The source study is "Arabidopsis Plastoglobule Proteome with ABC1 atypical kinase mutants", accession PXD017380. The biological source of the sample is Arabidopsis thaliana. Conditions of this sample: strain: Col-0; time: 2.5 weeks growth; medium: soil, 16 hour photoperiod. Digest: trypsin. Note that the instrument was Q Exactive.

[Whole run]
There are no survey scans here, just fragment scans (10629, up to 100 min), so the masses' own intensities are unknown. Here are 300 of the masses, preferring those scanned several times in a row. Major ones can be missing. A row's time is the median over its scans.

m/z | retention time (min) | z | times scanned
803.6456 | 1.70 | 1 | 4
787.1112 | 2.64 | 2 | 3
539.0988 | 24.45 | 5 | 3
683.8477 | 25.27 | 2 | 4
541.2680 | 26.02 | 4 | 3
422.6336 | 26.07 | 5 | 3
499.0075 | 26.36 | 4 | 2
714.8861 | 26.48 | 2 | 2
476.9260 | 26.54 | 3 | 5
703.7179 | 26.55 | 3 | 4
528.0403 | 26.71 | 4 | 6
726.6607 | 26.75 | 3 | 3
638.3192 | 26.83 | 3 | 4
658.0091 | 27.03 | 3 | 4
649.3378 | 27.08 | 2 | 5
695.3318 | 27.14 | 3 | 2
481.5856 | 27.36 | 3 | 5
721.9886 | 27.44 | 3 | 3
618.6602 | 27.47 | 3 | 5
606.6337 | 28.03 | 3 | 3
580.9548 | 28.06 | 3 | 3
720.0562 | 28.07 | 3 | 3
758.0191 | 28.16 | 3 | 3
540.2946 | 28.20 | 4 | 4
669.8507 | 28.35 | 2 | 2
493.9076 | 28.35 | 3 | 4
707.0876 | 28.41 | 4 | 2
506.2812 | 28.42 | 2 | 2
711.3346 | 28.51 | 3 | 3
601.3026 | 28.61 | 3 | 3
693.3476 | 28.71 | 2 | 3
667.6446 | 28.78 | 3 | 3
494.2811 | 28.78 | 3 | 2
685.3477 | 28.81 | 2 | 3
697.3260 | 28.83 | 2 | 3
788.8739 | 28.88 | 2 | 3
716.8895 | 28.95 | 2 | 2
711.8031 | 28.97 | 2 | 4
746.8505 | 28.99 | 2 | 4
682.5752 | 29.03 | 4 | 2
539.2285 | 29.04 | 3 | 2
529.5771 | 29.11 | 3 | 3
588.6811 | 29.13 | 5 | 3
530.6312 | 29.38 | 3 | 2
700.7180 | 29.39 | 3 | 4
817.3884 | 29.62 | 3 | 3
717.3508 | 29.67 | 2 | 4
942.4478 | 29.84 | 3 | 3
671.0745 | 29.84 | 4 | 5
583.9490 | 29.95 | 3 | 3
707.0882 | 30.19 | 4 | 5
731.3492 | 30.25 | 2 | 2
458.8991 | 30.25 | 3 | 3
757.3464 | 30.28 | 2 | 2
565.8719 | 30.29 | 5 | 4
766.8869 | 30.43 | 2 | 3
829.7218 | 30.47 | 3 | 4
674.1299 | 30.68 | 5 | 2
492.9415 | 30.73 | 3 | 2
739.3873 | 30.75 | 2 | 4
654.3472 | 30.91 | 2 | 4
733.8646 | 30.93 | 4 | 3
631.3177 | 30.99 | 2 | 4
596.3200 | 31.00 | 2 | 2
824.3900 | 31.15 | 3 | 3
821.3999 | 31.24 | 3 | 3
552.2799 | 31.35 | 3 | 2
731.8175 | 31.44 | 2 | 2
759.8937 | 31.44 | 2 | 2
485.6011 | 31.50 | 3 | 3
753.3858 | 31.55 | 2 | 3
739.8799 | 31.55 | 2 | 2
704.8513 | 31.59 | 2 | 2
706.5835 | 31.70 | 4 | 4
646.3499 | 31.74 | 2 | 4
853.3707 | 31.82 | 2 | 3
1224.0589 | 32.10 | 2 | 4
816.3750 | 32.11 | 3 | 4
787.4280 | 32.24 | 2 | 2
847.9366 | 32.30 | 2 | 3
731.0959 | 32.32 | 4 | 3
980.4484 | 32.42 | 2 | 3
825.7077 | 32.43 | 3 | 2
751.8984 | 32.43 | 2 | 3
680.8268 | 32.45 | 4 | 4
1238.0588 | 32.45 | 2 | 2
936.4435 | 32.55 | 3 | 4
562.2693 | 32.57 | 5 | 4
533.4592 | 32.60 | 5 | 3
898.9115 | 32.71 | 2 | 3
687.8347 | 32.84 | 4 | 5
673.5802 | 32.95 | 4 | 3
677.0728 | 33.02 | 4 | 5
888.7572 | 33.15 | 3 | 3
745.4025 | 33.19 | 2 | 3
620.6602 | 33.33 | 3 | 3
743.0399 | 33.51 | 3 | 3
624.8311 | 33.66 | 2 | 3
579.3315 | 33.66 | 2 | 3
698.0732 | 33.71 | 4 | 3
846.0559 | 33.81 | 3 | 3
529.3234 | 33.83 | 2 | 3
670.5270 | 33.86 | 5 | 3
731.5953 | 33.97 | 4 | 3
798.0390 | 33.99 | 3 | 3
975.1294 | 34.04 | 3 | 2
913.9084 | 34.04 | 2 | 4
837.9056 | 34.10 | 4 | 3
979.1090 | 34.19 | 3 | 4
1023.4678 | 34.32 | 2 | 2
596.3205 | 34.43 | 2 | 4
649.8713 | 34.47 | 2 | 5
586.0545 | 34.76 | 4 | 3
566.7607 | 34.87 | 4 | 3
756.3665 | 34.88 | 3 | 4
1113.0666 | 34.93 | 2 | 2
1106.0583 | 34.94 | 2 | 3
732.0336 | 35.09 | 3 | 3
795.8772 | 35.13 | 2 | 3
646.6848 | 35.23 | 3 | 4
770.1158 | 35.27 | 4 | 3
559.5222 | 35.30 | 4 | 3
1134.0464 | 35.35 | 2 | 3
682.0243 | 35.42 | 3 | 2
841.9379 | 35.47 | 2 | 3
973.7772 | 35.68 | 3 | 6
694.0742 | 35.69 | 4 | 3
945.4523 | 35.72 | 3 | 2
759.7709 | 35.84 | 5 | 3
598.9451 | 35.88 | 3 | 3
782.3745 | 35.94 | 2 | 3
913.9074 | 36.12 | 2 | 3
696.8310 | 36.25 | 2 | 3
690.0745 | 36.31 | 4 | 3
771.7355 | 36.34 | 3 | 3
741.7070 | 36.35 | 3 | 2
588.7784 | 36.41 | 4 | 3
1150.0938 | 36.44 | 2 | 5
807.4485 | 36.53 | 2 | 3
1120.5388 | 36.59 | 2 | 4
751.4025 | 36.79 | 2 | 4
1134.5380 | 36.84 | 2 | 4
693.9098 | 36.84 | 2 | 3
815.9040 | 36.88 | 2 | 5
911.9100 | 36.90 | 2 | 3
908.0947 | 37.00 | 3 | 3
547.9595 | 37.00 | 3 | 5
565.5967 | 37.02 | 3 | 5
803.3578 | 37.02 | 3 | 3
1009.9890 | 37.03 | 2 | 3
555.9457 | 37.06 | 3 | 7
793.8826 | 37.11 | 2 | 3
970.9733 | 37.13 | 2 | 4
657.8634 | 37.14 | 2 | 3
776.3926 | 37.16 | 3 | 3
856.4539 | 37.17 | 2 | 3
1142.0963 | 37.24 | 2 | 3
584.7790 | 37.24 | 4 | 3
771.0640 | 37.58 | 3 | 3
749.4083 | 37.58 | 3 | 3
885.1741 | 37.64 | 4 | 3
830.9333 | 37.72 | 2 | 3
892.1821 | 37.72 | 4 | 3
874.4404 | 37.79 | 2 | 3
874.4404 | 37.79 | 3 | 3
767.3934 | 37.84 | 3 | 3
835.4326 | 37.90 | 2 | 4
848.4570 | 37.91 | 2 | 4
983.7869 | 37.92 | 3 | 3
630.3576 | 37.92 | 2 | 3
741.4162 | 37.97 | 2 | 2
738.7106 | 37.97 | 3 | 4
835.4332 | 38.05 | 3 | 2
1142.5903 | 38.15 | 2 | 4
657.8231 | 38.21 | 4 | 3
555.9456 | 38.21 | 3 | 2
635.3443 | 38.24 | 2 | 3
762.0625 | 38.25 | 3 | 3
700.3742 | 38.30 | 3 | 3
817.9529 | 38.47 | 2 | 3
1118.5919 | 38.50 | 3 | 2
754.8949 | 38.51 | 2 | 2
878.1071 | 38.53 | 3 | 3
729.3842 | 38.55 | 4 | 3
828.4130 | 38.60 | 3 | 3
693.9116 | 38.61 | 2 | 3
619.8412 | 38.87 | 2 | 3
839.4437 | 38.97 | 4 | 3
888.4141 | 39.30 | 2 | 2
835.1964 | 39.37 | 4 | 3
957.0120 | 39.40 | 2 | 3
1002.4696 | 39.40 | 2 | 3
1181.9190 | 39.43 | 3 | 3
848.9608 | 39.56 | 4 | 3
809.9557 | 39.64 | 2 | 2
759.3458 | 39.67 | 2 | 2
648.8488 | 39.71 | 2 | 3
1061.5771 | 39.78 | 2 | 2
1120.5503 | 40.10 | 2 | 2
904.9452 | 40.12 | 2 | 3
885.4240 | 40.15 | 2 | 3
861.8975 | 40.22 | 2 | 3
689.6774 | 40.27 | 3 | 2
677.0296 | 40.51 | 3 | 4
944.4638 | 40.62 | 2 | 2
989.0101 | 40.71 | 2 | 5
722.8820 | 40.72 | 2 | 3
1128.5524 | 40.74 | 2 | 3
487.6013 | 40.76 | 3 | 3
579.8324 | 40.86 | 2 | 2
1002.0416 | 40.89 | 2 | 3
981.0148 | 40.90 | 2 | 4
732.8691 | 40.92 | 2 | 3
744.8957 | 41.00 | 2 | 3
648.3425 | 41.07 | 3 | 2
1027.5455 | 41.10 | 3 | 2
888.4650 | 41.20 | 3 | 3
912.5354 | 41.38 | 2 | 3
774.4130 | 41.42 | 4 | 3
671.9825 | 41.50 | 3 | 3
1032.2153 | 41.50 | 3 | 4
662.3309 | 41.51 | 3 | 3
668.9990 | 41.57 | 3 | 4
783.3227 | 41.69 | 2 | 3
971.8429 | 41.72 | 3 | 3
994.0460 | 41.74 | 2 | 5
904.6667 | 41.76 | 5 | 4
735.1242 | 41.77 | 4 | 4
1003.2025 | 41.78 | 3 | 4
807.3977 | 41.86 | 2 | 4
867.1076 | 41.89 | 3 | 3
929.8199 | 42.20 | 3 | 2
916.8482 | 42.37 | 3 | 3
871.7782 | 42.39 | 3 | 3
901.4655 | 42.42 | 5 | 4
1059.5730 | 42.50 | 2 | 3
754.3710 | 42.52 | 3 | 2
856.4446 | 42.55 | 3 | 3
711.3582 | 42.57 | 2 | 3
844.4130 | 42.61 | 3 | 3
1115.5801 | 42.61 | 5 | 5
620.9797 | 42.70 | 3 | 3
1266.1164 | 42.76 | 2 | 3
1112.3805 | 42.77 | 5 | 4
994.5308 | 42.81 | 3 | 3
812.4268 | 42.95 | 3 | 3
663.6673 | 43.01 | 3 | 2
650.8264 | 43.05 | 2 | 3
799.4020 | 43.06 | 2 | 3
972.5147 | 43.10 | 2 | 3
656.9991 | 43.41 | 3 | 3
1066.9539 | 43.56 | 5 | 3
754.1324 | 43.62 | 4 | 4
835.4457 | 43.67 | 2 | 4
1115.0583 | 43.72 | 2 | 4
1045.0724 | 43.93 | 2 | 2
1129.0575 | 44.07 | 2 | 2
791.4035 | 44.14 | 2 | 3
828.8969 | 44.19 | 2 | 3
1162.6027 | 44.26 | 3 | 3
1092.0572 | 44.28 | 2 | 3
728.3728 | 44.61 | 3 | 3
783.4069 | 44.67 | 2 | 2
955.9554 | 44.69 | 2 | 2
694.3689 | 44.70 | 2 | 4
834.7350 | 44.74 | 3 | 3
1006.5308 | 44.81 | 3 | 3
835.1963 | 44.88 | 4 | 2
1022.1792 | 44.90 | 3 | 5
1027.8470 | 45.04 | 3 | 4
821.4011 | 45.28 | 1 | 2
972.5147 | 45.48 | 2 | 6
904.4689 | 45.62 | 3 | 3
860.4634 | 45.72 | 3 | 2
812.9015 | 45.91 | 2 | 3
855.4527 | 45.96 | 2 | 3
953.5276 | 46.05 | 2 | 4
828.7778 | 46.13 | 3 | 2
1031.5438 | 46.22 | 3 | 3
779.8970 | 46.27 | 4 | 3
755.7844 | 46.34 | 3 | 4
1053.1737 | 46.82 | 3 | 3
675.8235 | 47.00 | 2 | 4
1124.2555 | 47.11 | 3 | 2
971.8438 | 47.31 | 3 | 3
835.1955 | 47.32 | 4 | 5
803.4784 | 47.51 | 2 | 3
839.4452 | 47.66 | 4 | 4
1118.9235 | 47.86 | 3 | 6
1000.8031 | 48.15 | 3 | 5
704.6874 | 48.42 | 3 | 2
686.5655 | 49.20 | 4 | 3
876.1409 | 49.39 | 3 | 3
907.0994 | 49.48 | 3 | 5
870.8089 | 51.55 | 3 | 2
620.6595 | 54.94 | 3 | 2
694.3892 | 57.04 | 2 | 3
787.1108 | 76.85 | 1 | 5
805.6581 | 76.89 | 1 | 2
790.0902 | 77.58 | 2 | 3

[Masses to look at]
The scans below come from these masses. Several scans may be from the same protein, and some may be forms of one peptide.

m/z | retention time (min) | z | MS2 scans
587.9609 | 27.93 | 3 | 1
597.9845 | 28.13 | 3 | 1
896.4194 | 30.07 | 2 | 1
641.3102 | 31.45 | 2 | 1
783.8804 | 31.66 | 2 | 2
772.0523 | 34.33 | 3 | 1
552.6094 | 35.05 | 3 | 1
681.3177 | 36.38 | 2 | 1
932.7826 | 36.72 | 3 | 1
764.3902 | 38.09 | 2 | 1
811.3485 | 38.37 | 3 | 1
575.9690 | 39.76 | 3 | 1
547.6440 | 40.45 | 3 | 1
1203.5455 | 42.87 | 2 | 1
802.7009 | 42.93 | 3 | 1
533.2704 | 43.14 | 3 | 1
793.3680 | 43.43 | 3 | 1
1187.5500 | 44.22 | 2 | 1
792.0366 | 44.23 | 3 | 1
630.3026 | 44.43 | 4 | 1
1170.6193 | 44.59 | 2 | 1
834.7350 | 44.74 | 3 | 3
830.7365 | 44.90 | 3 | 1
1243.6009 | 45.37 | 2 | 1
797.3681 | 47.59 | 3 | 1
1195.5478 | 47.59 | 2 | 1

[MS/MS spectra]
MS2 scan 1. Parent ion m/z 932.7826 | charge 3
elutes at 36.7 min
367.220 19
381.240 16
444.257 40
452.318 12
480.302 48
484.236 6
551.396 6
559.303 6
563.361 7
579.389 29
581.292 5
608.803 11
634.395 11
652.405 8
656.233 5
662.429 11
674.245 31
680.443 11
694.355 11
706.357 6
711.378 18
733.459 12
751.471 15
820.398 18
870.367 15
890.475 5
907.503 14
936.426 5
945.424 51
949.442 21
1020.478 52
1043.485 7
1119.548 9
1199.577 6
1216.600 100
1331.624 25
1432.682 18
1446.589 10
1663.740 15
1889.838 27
Candidate peptides:
1) GAQQVNLPVPEGC[Propionamide]TDPVAENFDPTAR, probability 0.40
From: Ribulose bisphosphate carboxylase/oxygenase activase, chloroplastic (RCA, P10896), if the peptide is right
Peak identities: y11 (1216.600), y9 (1020.478), y17^2+ (945.424), y4 (444.257), internal PEGC[Propionamide]TD (674.245), y17 (1889.838), y12 (1331.624), y8 (949.442), y7 (820.398), b7 (711.378), y13 (1432.682), y15 (1663.740), b9 (907.503), b7-17 (694.355), y11^2+ (608.803), y10 (1119.548), y19^2+ (1043.485), y11-17 (1199.577), y6 (706.357), b9-17 (890.475), y17-18^2+ (936.426)

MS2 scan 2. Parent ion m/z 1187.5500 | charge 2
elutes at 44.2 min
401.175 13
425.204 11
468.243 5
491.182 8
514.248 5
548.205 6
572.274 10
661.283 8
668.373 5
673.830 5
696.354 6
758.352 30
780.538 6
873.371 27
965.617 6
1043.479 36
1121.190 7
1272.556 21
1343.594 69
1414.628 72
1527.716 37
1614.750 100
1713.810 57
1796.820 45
Candidate peptides:
1) GIDDIM[Oxidation]VSLAANDGIDWFDYK, probability 0.99
From: Ferredoxin--NADP reductase, leaf isozyme 2, chloroplastic (LFNR2, Q8W493)
Peak identities: y14 (1614.750), y12 (1414.628), y11 (1343.594), y15 (1713.810), y13 (1527.716), y8 (1043.479), y5 (758.352), y6 (873.371), y10 (1272.556), y3 (425.204), y4 (572.274), b6 (661.283), internal DDIM[Oxidation] (491.182), b7-64 (696.354), b5 (514.248)

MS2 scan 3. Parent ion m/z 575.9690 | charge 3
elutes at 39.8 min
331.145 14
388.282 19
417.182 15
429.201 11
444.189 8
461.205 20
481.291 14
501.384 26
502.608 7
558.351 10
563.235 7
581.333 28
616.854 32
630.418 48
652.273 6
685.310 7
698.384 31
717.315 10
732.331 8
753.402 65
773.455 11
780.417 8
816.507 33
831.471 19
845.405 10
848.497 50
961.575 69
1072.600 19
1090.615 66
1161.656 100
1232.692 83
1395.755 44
Candidate peptides:
1) MAQYAAELW[Dioxidation]ELLKK, probability 0.90
From: Ferredoxin--NADP reductase, leaf isozyme 2, chloroplastic (LFNR2, Q8W493)
Peak identities: y9 (1161.656), y10 (1232.692), y7 (961.575), y8 (1090.615), y12-18^2+ (753.402), y6 (848.497), y5 (630.418), y11 (1395.755), y10^2+ (616.854), y11^2+ (698.384), y9^2+ (581.333), y4 (501.384), internal ELW[Dioxidation] (461.205), y6-17 (831.471), y8-18 (1072.600), b3 (331.145), y7^2+ (481.291)

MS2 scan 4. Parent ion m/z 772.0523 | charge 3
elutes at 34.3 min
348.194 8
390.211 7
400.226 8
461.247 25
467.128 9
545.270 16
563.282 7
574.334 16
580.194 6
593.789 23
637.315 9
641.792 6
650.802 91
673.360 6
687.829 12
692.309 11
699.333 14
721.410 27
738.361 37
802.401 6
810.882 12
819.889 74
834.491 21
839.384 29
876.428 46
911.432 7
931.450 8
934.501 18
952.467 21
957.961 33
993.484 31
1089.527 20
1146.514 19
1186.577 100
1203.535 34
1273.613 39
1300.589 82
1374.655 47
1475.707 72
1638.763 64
Candidate peptides:
1) LSQAYLYTTSPHLFSEEAEK, probability 0.90
From: Bifunctional phosphatase IMPL2, chloroplastic (HISN7, Q6NPM8)
Peak identities: y10 (1186.577), y14^2+ (819.889), y13 (1475.707), y14 (1638.763), y12 (1374.655), y15^2+ (876.428), y11 (1273.613), y13^2+ (738.361), y16^2+ (957.961), y17^2+ (993.484), y7 (839.384), y10^2+ (593.789), y8 (952.467), y9 (1089.527), y9^2+ (545.270), y14-18^2+ (810.882), y12^2+ (687.829), y6 (692.309), y11^2+ (637.315), b4 (400.226), internal AYL (348.194), b16-17^2+ (911.432), b5 (563.282)

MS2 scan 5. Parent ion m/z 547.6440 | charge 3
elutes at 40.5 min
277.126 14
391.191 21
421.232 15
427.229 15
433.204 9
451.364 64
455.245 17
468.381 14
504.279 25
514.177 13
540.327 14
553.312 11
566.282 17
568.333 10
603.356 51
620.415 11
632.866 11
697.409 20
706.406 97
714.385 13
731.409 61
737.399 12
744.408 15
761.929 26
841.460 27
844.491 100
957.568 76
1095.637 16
Candidate peptides:
1) TQFGLHLLQVLSER, probability 0.99
From: Rhodanese-like/PpiC domain-containing protein 12, chloroplastic (At5g19370, Q93WI0)
Peak identities: y7 (844.491), y12^2+ (706.406), y8 (957.568), y6 (731.409), y5 (603.356), y13-17^2+ (761.929), y4 (504.279), y3 (391.191), y12-18^2+ (697.409), y6-17 (714.385), y11^2+ (632.866)

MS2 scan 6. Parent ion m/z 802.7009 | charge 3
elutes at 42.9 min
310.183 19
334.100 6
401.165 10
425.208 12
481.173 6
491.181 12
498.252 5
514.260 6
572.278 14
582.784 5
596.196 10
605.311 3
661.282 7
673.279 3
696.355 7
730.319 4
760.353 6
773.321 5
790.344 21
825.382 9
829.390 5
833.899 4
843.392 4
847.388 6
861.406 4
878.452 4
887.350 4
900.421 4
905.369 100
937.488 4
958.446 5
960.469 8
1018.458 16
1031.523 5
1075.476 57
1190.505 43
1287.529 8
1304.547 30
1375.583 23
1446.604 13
Against scan 2, the neutral mass is about 32.00 Da heavier. Shared peaks include that scan's b5, b6, y3 and y4. Moved by the same mass: scan 2's y5 to 790.344, y6 to 905.369, y8 to 1075.476, y10 to 1304.547, y11 to 1375.583.
Candidate peptides:
1) GIDDIM[Oxidation]VSLAANDGIDW[Dioxidation]FDYK, probability 0.90
From: Ferredoxin--NADP reductase, leaf isozyme 2, chloroplastic (LFNR2, Q8W493)
Peak identities: y6 (905.369), y8 (1075.476), y9 (1190.505), y10 (1304.547), y11 (1375.583), y5 (790.344), y7 (1018.458), y4 (572.278), y12 (1446.604), y3 (425.208), internal DDIM[Oxidation] (491.181), b4 (401.165), y10-17 (1287.529), b9 (960.469), b7-64 (696.355), b6 (661.282), b7 (760.353), b8 (847.388), b5 (514.260), internal DW[Dioxidation]F (481.173), y5-17 (773.321), b8-18 (829.390), b10 (1031.523), y6-18 (887.350)

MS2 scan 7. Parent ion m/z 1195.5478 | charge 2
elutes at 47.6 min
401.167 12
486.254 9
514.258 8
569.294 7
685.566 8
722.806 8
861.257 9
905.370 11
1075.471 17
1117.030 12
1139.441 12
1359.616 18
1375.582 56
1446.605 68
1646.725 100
Candidate peptides:
1) GIDDIMVSLAANDGIDW[Dioxidation]FDYK, probability 0.35
From: Ferredoxin--NADP reductase, leaf isozyme 2, chloroplastic (LFNR2, Q8W493), if the peptide is right
Peak identities: y14 (1646.725), y12 (1446.605), y11 (1375.582), y8 (1075.471), b4 (401.167), y6 (905.370), a5 (486.254), b5 (514.258)

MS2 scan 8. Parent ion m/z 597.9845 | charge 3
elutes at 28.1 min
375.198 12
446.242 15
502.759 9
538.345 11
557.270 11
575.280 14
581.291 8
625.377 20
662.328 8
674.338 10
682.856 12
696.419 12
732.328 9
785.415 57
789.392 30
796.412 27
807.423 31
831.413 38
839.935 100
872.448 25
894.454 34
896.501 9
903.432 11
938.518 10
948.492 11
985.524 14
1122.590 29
Candidate peptides:
1) ISNLQNHLSPLEANNK, probability 0.99
From: Pseudouridine-5'-phosphate glycosidase (PUMY, Q84K35)
Peak identities: y15^2+ (839.935), y7 (785.415), y15-17^2+ (831.413), b7-18 (789.392), y10 (1122.590), y14^2+ (796.412), y8 (872.448), y4 (446.242), y9 (985.524), y5 (575.280), y3 (375.198), y12^2+ (682.856), y5-18 (557.270), y12-17^2+ (674.338)

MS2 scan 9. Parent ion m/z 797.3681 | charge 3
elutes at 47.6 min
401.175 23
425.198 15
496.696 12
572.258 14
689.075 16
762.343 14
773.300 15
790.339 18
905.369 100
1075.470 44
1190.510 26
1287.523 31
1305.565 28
Candidate peptides:
1) GIDDIMVSLAANDGIDW[Dioxidation]FDYK, probability 0.40
From: Ferredoxin--NADP reductase, leaf isozyme 2, chloroplastic (LFNR2, Q8W493), if the peptide is right
Peak identities: y6 (905.369), y8 (1075.470), y10-17 (1287.523), y9 (1190.510), y5 (790.339), y3 (425.198), y5-17 (773.300)

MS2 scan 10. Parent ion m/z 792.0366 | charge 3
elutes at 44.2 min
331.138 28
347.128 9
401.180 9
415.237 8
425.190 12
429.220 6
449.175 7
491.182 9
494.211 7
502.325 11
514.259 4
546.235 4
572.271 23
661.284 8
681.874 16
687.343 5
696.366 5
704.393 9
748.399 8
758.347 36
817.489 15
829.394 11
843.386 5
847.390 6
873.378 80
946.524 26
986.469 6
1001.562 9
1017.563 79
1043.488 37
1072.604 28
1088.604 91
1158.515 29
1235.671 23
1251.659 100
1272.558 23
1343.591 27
The same neutral mass as scan 2, at another charge and at about the same time. Shared peaks include that scan's b5, b6, y4, y5, y6, y8, y10 and y11.
Candidate peptides:
1) GIDDIM[Oxidation]VSLAANDGIDWFDYK, probability 0.99
From: Ferredoxin--NADP reductase, leaf isozyme 2, chloroplastic (LFNR2, Q8W493)
Peak identities: y6 (873.378), y8 (1043.488), y5 (758.347), y9 (1158.515), y11 (1343.591), y4 (572.271), y10 (1272.558), internal DDIM[Oxidation] (491.182), b6 (661.284), y7 (986.469), b8 (847.390), b5 (514.259)

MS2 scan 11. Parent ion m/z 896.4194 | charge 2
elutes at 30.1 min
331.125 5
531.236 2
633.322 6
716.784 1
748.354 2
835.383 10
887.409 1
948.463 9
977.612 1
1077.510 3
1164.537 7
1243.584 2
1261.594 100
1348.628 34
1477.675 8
Candidate peptides:
1) ISNESPSELSDTELDR, probability 0.99
From: Bifunctional phosphatase IMPL2, chloroplastic (HISN7, Q6NPM8)
Peak identities: y11 (1261.594), y12 (1348.628), y7 (835.383), y8 (948.463), y13 (1477.675), y10 (1164.537), y5 (633.322), internal SNE (331.125), y9 (1077.510), y11-18 (1243.584), y6 (748.354), b5 (531.236), p-18^2+ (887.409)

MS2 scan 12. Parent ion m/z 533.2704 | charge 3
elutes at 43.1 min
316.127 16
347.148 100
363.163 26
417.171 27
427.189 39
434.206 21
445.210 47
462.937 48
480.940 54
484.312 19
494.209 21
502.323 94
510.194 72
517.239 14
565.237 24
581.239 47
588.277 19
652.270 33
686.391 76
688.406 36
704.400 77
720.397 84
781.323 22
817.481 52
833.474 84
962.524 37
Relative to scan 3, this peptide measures about 128.10 Da lighter. Moved by the same mass: scan 3's y5 to 502.323 (y4 here), y6 to 720.397 (y5 here), y7 to 833.474 (y6 here), y8 to 962.524 (y7 here).
Candidate peptides:
1) MAQYAAELW[Dioxidation]ELLK, probability 0.85
From: Ferredoxin--NADP reductase, leaf isozyme 2, chloroplastic (LFNR2, Q8W493)
Peak identities: y4 (502.323), y6 (833.474), y5 (720.397), y7 (962.524), b5 (565.237), b4 (494.209), internal AQYA (434.206), y4-18 (484.312)

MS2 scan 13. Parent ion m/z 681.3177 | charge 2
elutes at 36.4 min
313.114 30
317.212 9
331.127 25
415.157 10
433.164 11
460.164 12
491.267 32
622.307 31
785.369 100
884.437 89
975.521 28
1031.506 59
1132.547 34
Candidate peptides:
1) DNTFVYMC[Propionamide]GLK, probability 0.75
From: Ferredoxin--NADP reductase, leaf isozyme 2, chloroplastic (LFNR2, Q8W493) (or a close relative), if the peptide is right
Peak identities: y6 (785.369), y7 (884.437), y8 (1031.506), y9 (1132.547), y4 (491.267), y5 (622.307), b3-18 (313.114), b3 (331.127)

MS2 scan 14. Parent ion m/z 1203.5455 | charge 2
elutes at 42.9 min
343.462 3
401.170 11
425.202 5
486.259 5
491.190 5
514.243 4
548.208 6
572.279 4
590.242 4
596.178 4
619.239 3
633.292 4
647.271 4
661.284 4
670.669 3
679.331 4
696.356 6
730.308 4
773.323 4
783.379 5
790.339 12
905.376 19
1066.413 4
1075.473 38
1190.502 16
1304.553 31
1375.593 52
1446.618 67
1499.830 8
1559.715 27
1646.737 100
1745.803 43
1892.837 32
Same neutral mass as scan 6, in a different charge state and at about the same time. Shared peaks include scan 6's y4, y5, y6, y8, y9, y10, y11 and y12.
Candidate peptides:
1) GIDDIM[Oxidation]VSLAANDGIDW[Dioxidation]FDYK, probability 0.90
From: Ferredoxin--NADP reductase, leaf isozyme 2, chloroplastic (LFNR2, Q8W493)
Peak identities: y14 (1646.737), y12 (1446.618), y11 (1375.593), y15 (1745.803), y8 (1075.473), y16 (1892.837), y10 (1304.553), y13 (1559.715), y6 (905.376), y9 (1190.502), y5 (790.339), b4 (401.170), b7-64 (696.356), y3 (425.202), a5 (486.259), y4 (572.279), b5 (514.243), a6 (633.292), b6 (661.284), y5-17 (773.323)

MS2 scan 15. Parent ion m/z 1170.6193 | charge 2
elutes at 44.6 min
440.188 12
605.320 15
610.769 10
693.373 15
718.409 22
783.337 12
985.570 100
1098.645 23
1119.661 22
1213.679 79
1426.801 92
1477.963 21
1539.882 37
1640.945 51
Candidate peptides:
1) EVDGGLETLNVDLPAVITTDLR, probability 0.90
From: Electron transfer flavoprotein subunit beta, mitochondrial (ETFB, Q9LSW8)
Peak identities: y9 (985.570), y13 (1426.801), y11 (1213.679), y15 (1640.945), y14 (1539.882), y10 (1098.645), y6 (718.409), y5 (605.320), b8-18 (783.337)

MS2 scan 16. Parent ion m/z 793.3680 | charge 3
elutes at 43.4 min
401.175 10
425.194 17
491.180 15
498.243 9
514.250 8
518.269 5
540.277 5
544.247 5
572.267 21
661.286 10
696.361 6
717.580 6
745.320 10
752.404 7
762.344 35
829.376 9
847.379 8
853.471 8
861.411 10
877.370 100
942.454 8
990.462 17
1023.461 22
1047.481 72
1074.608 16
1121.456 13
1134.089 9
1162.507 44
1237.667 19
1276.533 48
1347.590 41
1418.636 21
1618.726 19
Compared with scan 10, the neutral mass is about 3.99 Da heavier. Recurring here: scan 10's b5, b6, b8 and y4. Moved by the same mass: that scan's y5 to 762.344, y6 to 877.370, y7 to 990.462, y8 to 1047.481, y9 to 1162.507.
Candidate peptides:
1) GIDDIM[Oxidation]VSLAANDGIDW[Trp->Kynurenin]FDYK, probability 0.90
From: Ferredoxin--NADP reductase, leaf isozyme 2, chloroplastic (LFNR2, Q8W493)
Peak identities: y6 (877.370), y8 (1047.481), y10 (1276.533), y9 (1162.507), y11 (1347.590), y5 (762.344), y4 (572.267), y12 (1418.636), y14 (1618.726), y7 (990.462), internal DDIM[Oxidation] (491.180), y5-17 (745.320), b6 (661.286), b8-18 (829.376), b8 (847.379), b9-18 (942.454), b5 (514.250)

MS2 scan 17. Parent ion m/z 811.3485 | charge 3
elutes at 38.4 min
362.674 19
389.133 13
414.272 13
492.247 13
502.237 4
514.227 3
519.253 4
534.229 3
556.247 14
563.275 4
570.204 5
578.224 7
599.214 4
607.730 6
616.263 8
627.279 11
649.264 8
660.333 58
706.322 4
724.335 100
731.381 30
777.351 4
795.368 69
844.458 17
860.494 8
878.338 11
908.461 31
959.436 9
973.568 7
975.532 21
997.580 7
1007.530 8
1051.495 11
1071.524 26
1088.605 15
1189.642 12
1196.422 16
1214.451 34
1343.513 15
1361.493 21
Candidate peptides:
1) QYNLDNM[Dioxidation]MDGFYIAPAFM[Oxidation]DK, probability 0.20
2) QYNLDNMM[Dioxidation]DGFYIAPAFM[Oxidation]DK, probability 0.20
The peaks do not settle the modification site.
From: Ribulose bisphosphate carboxylase/oxygenase activase, chloroplastic (RCA, P10896), if the peptide is right
Peak identities under the best match: y6 (724.335), y7 (795.368), y6-64 (660.333), b10 (1214.451), y8 (908.461), y9 (1071.524), b11 (1361.493), y6^2+ (362.674), y8-64 (844.458), b10-18 (1196.422), b11-18 (1343.513), y4 (556.247), y4-64 (492.247), y5 (627.279), b5-18 (616.263), y9-64 (1007.530), b4-17 (502.237), y6-18 (706.322), b4 (519.253), y7-18 (777.351)

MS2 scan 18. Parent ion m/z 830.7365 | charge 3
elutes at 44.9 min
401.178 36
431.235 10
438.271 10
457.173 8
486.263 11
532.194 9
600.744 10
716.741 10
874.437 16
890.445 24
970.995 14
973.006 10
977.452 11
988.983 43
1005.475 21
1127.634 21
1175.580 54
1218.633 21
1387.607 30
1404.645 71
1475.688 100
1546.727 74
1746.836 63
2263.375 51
Candidate peptides:
1) GIDDIMVSLAANDGIDW[Trp->Kynurenin]FDYKK, probability 0.40
From: Ferredoxin--NADP reductase, leaf isozyme 2, chloroplastic (LFNR2, Q8W493), if the peptide is right
Peak identities: y12 (1475.688), y13 (1546.727), y11 (1404.645), y15 (1746.836), y9 (1175.580), y17^2+ (988.983), y11-17 (1387.607), y6 (890.445), y7 (1005.475), internal IMVS (431.235), y3 (438.271)

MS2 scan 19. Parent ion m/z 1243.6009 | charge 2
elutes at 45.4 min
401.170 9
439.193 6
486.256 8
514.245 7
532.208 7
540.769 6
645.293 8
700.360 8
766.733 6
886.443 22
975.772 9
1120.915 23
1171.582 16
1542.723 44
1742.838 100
Candidate peptides:
1) GIDDIMVSLAANDGIDWFDYKK, probability 0.90
From: Ferredoxin--NADP reductase, leaf isozyme 2, chloroplastic (LFNR2, Q8W493)
Peak identities: y15 (1742.838), y13 (1542.723), y6 (886.443), y9 (1171.582), b4 (401.170), b6 (645.293), a5 (486.256), y5 (700.360), b5 (514.245)

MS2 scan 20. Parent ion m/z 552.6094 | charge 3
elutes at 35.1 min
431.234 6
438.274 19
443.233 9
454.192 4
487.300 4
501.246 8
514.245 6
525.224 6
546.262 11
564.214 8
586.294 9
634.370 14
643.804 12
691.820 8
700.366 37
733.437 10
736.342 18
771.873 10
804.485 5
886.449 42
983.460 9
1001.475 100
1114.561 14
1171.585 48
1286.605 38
Compared with scan 19, this peptide measures about 830.38 Da lighter. Shared peaks include that scan's y5, y6 and y9.
Candidate peptides:
1) LAANDGIDWFDYKK, probability 0.99
From: Ferredoxin--NADP reductase, leaf isozyme 2, chloroplastic (LFNR2, Q8W493)
Peak identities: y7 (1001.475), y9 (1171.585), y6 (886.449), y10 (1286.605), y5 (700.366), y3 (438.274), y12^2+ (736.342), y8 (1114.561), y10^2+ (643.804), y13^2+ (771.873), y9^2+ (586.294), y7-18 (983.460), y7^2+ (501.246), internal DWFD (564.214), y11-18^2+ (691.820), b6-17 (525.224)

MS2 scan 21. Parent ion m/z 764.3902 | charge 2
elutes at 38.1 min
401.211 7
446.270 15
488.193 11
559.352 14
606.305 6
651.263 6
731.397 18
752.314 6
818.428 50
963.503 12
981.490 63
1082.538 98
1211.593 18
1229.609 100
Candidate peptides:
1) ANIFTYSGDLDLAK, probability 0.90
From: Uncharacterized protein (At3g53560, A0A384KTJ9)
Peak identities: y11 (1229.609), y10 (1082.538), y9 (981.490), y8 (818.428), y11-18 (1211.593), y7 (731.397), y5 (559.352), y11-18^2+ (606.305)

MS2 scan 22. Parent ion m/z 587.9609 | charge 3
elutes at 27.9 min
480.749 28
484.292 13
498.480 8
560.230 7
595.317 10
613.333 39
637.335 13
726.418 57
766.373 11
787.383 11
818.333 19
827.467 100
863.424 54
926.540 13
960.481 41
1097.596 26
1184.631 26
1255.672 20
Candidate peptides:
1) FETEASGNVTLETVHK, probability 0.99
From: Nicotinate-nucleotide pyrophosphorylase [carboxylating], chloroplastic (QPT, Q9ZU32)
Peak identities: y7 (827.467), y6 (726.418), y5 (613.333), y10 (1097.596), y11 (1184.631), y12 (1255.672), b8-18 (818.333), y4 (484.292), y8 (926.540), y5-18 (595.317)

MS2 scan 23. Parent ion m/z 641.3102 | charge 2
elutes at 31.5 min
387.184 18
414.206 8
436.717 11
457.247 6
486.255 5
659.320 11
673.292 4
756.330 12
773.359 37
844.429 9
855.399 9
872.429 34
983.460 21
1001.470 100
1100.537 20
Candidate peptides:
1) KAEQW[Oxidation]NVEVY, probability 0.85
From: Ferredoxin--NADP reductase, leaf isozyme 2, chloroplastic (LFNR2, Q8W493)
Peak identities: b8 (1001.470), b6 (773.359), b7 (872.429), b8-18 (983.460), b9 (1100.537), b6^2+ (387.184), b6-17 (756.330), b5 (659.320), b7^2+ (436.717), a7 (844.429), b7-17 (855.399), b4 (457.247)

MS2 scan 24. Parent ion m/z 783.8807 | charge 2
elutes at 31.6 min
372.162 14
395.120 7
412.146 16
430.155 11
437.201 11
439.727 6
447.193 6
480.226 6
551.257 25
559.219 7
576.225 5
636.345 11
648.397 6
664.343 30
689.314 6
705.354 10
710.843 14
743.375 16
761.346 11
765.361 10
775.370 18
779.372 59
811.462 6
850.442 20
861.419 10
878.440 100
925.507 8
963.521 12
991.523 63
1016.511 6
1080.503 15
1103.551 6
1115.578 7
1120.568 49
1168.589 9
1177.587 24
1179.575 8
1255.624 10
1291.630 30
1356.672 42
Candidate peptides: no reliable match

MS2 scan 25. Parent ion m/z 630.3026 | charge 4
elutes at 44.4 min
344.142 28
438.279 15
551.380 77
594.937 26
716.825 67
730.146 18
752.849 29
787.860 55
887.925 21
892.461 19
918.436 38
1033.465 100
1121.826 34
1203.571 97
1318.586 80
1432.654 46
Candidate peptides:
1) GIDDIMVSLAANDGIDW[Dioxidation]FDYKK, probability 0.40
From: Ferredoxin--NADP reductase, leaf isozyme 2, chloroplastic (LFNR2, Q8W493), if the peptide is right
Peak identities: y7 (1033.465), y9 (1203.571), y10 (1318.586), y11^2+ (716.825), y13^2+ (787.860), y11 (1432.654), y6 (918.436), y15^2+ (887.925), y3 (438.279)

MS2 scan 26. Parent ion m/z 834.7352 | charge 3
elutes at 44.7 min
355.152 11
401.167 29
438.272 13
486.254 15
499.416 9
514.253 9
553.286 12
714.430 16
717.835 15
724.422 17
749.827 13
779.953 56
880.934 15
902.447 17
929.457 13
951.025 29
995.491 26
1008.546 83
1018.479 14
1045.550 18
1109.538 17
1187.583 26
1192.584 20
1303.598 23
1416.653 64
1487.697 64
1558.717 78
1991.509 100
Candidate peptides:
1) GIDDIMVSLAANDGIDW[Oxidation]FDYKK, probability 0.40
From: Ferredoxin--NADP reductase, leaf isozyme 2, chloroplastic (LFNR2, Q8W493), if the peptide is right
Peak identities: y13 (1558.717), y12 (1487.697), y11 (1416.653), b4 (401.167), y9 (1187.583), y6 (902.447), a5 (486.254), y16^2+ (929.457), y3 (438.272), b5 (514.253)

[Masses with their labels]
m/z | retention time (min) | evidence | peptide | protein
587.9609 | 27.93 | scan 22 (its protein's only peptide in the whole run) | FETEASGNVTLETVHK | QPT (rests on one peptide)
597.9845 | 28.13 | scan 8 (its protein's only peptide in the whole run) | ISNLQNHLSPLEANNK | PUMY (rests on one peptide)
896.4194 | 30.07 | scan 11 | ISNESPSELSDTELDR | HISN7
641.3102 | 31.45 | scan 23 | KAEQW[Oxidation]NVEVY | LFNR2
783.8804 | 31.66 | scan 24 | not assigned | -
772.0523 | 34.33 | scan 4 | LSQAYLYTTSPHLFSEEAEK | HISN7
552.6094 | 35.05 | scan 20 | LAANDGIDWFDYKK | LFNR2
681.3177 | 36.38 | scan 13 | DNTFVYMC[Propionamide]GLK (uncertain) | LFNR2 (or a close relative), if the peptide is right
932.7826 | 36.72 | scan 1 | GAQQVNLPVPEGC[Propionamide]TDPVAENFDPTAR (only a guess) | RCA, if the peptide is right
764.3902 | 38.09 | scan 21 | ANIFTYSGDLDLAK | Uncharacterized protein (A0A384KTJ9)
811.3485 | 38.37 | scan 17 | QYNLDNM[Dioxidation]MDGFYIAPAFM[Oxidation]DK (only a guess) | RCA, if the peptide is right
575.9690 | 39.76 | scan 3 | MAQYAAELW[Dioxidation]ELLKK | LFNR2
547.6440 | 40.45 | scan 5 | TQFGLHLLQVLSER | At5g19370
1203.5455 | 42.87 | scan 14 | GIDDIM[Oxidation]VSLAANDGIDW[Dioxidation]FDYK | LFNR2
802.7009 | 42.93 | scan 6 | GIDDIM[Oxidation]VSLAANDGIDW[Dioxidation]FDYK | LFNR2
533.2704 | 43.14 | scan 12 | MAQYAAELW[Dioxidation]ELLK | LFNR2
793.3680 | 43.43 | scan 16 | GIDDIM[Oxidation]VSLAANDGIDW[Trp->Kynurenin]FDYK | LFNR2
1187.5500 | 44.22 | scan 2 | GIDDIM[Oxidation]VSLAANDGIDWFDYK | LFNR2
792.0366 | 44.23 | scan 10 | GIDDIM[Oxidation]VSLAANDGIDWFDYK | LFNR2
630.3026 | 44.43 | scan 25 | GIDDIMVSLAANDGIDW[Dioxidation]FDYKK (only a guess) | LFNR2, if the peptide is right
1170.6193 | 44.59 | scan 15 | EVDGGLETLNVDLPAVITTDLR | ETFB
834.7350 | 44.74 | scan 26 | GIDDIMVSLAANDGIDW[Oxidation]FDYKK (only a guess) | LFNR2, if the peptide is right
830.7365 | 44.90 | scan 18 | GIDDIMVSLAANDGIDW[Trp->Kynurenin]FDYKK (only a guess) | LFNR2, if the peptide is right
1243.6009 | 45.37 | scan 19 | GIDDIMVSLAANDGIDWFDYKK | LFNR2
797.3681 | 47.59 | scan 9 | GIDDIMVSLAANDGIDW[Dioxidation]FDYK (only a guess) | LFNR2, if the peptide is right
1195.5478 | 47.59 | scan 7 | GIDDIMVSLAANDGIDW[Dioxidation]FDYK (only a guess) | LFNR2, if the peptide is right

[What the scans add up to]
- Scans 2, 3, 6, 10, 12, 14, 16, 19, 20 and 23: 6 peptides of Ferredoxin--NADP reductase, leaf isozyme 2, chloroplastic (LFNR2, Q8W493). These scans cover residues 306-319, 335-356 and 360-369 of its 369 residues. Scans 7, 9, 13, 18, 25 and 26 may belong here too.
- Scans 4 and 11: 2 peptides of Bifunctional phosphatase IMPL2, chloroplastic (HISN7, Q6NPM8). These scans cover residues 70-85 and 229-248 of its 346 residues.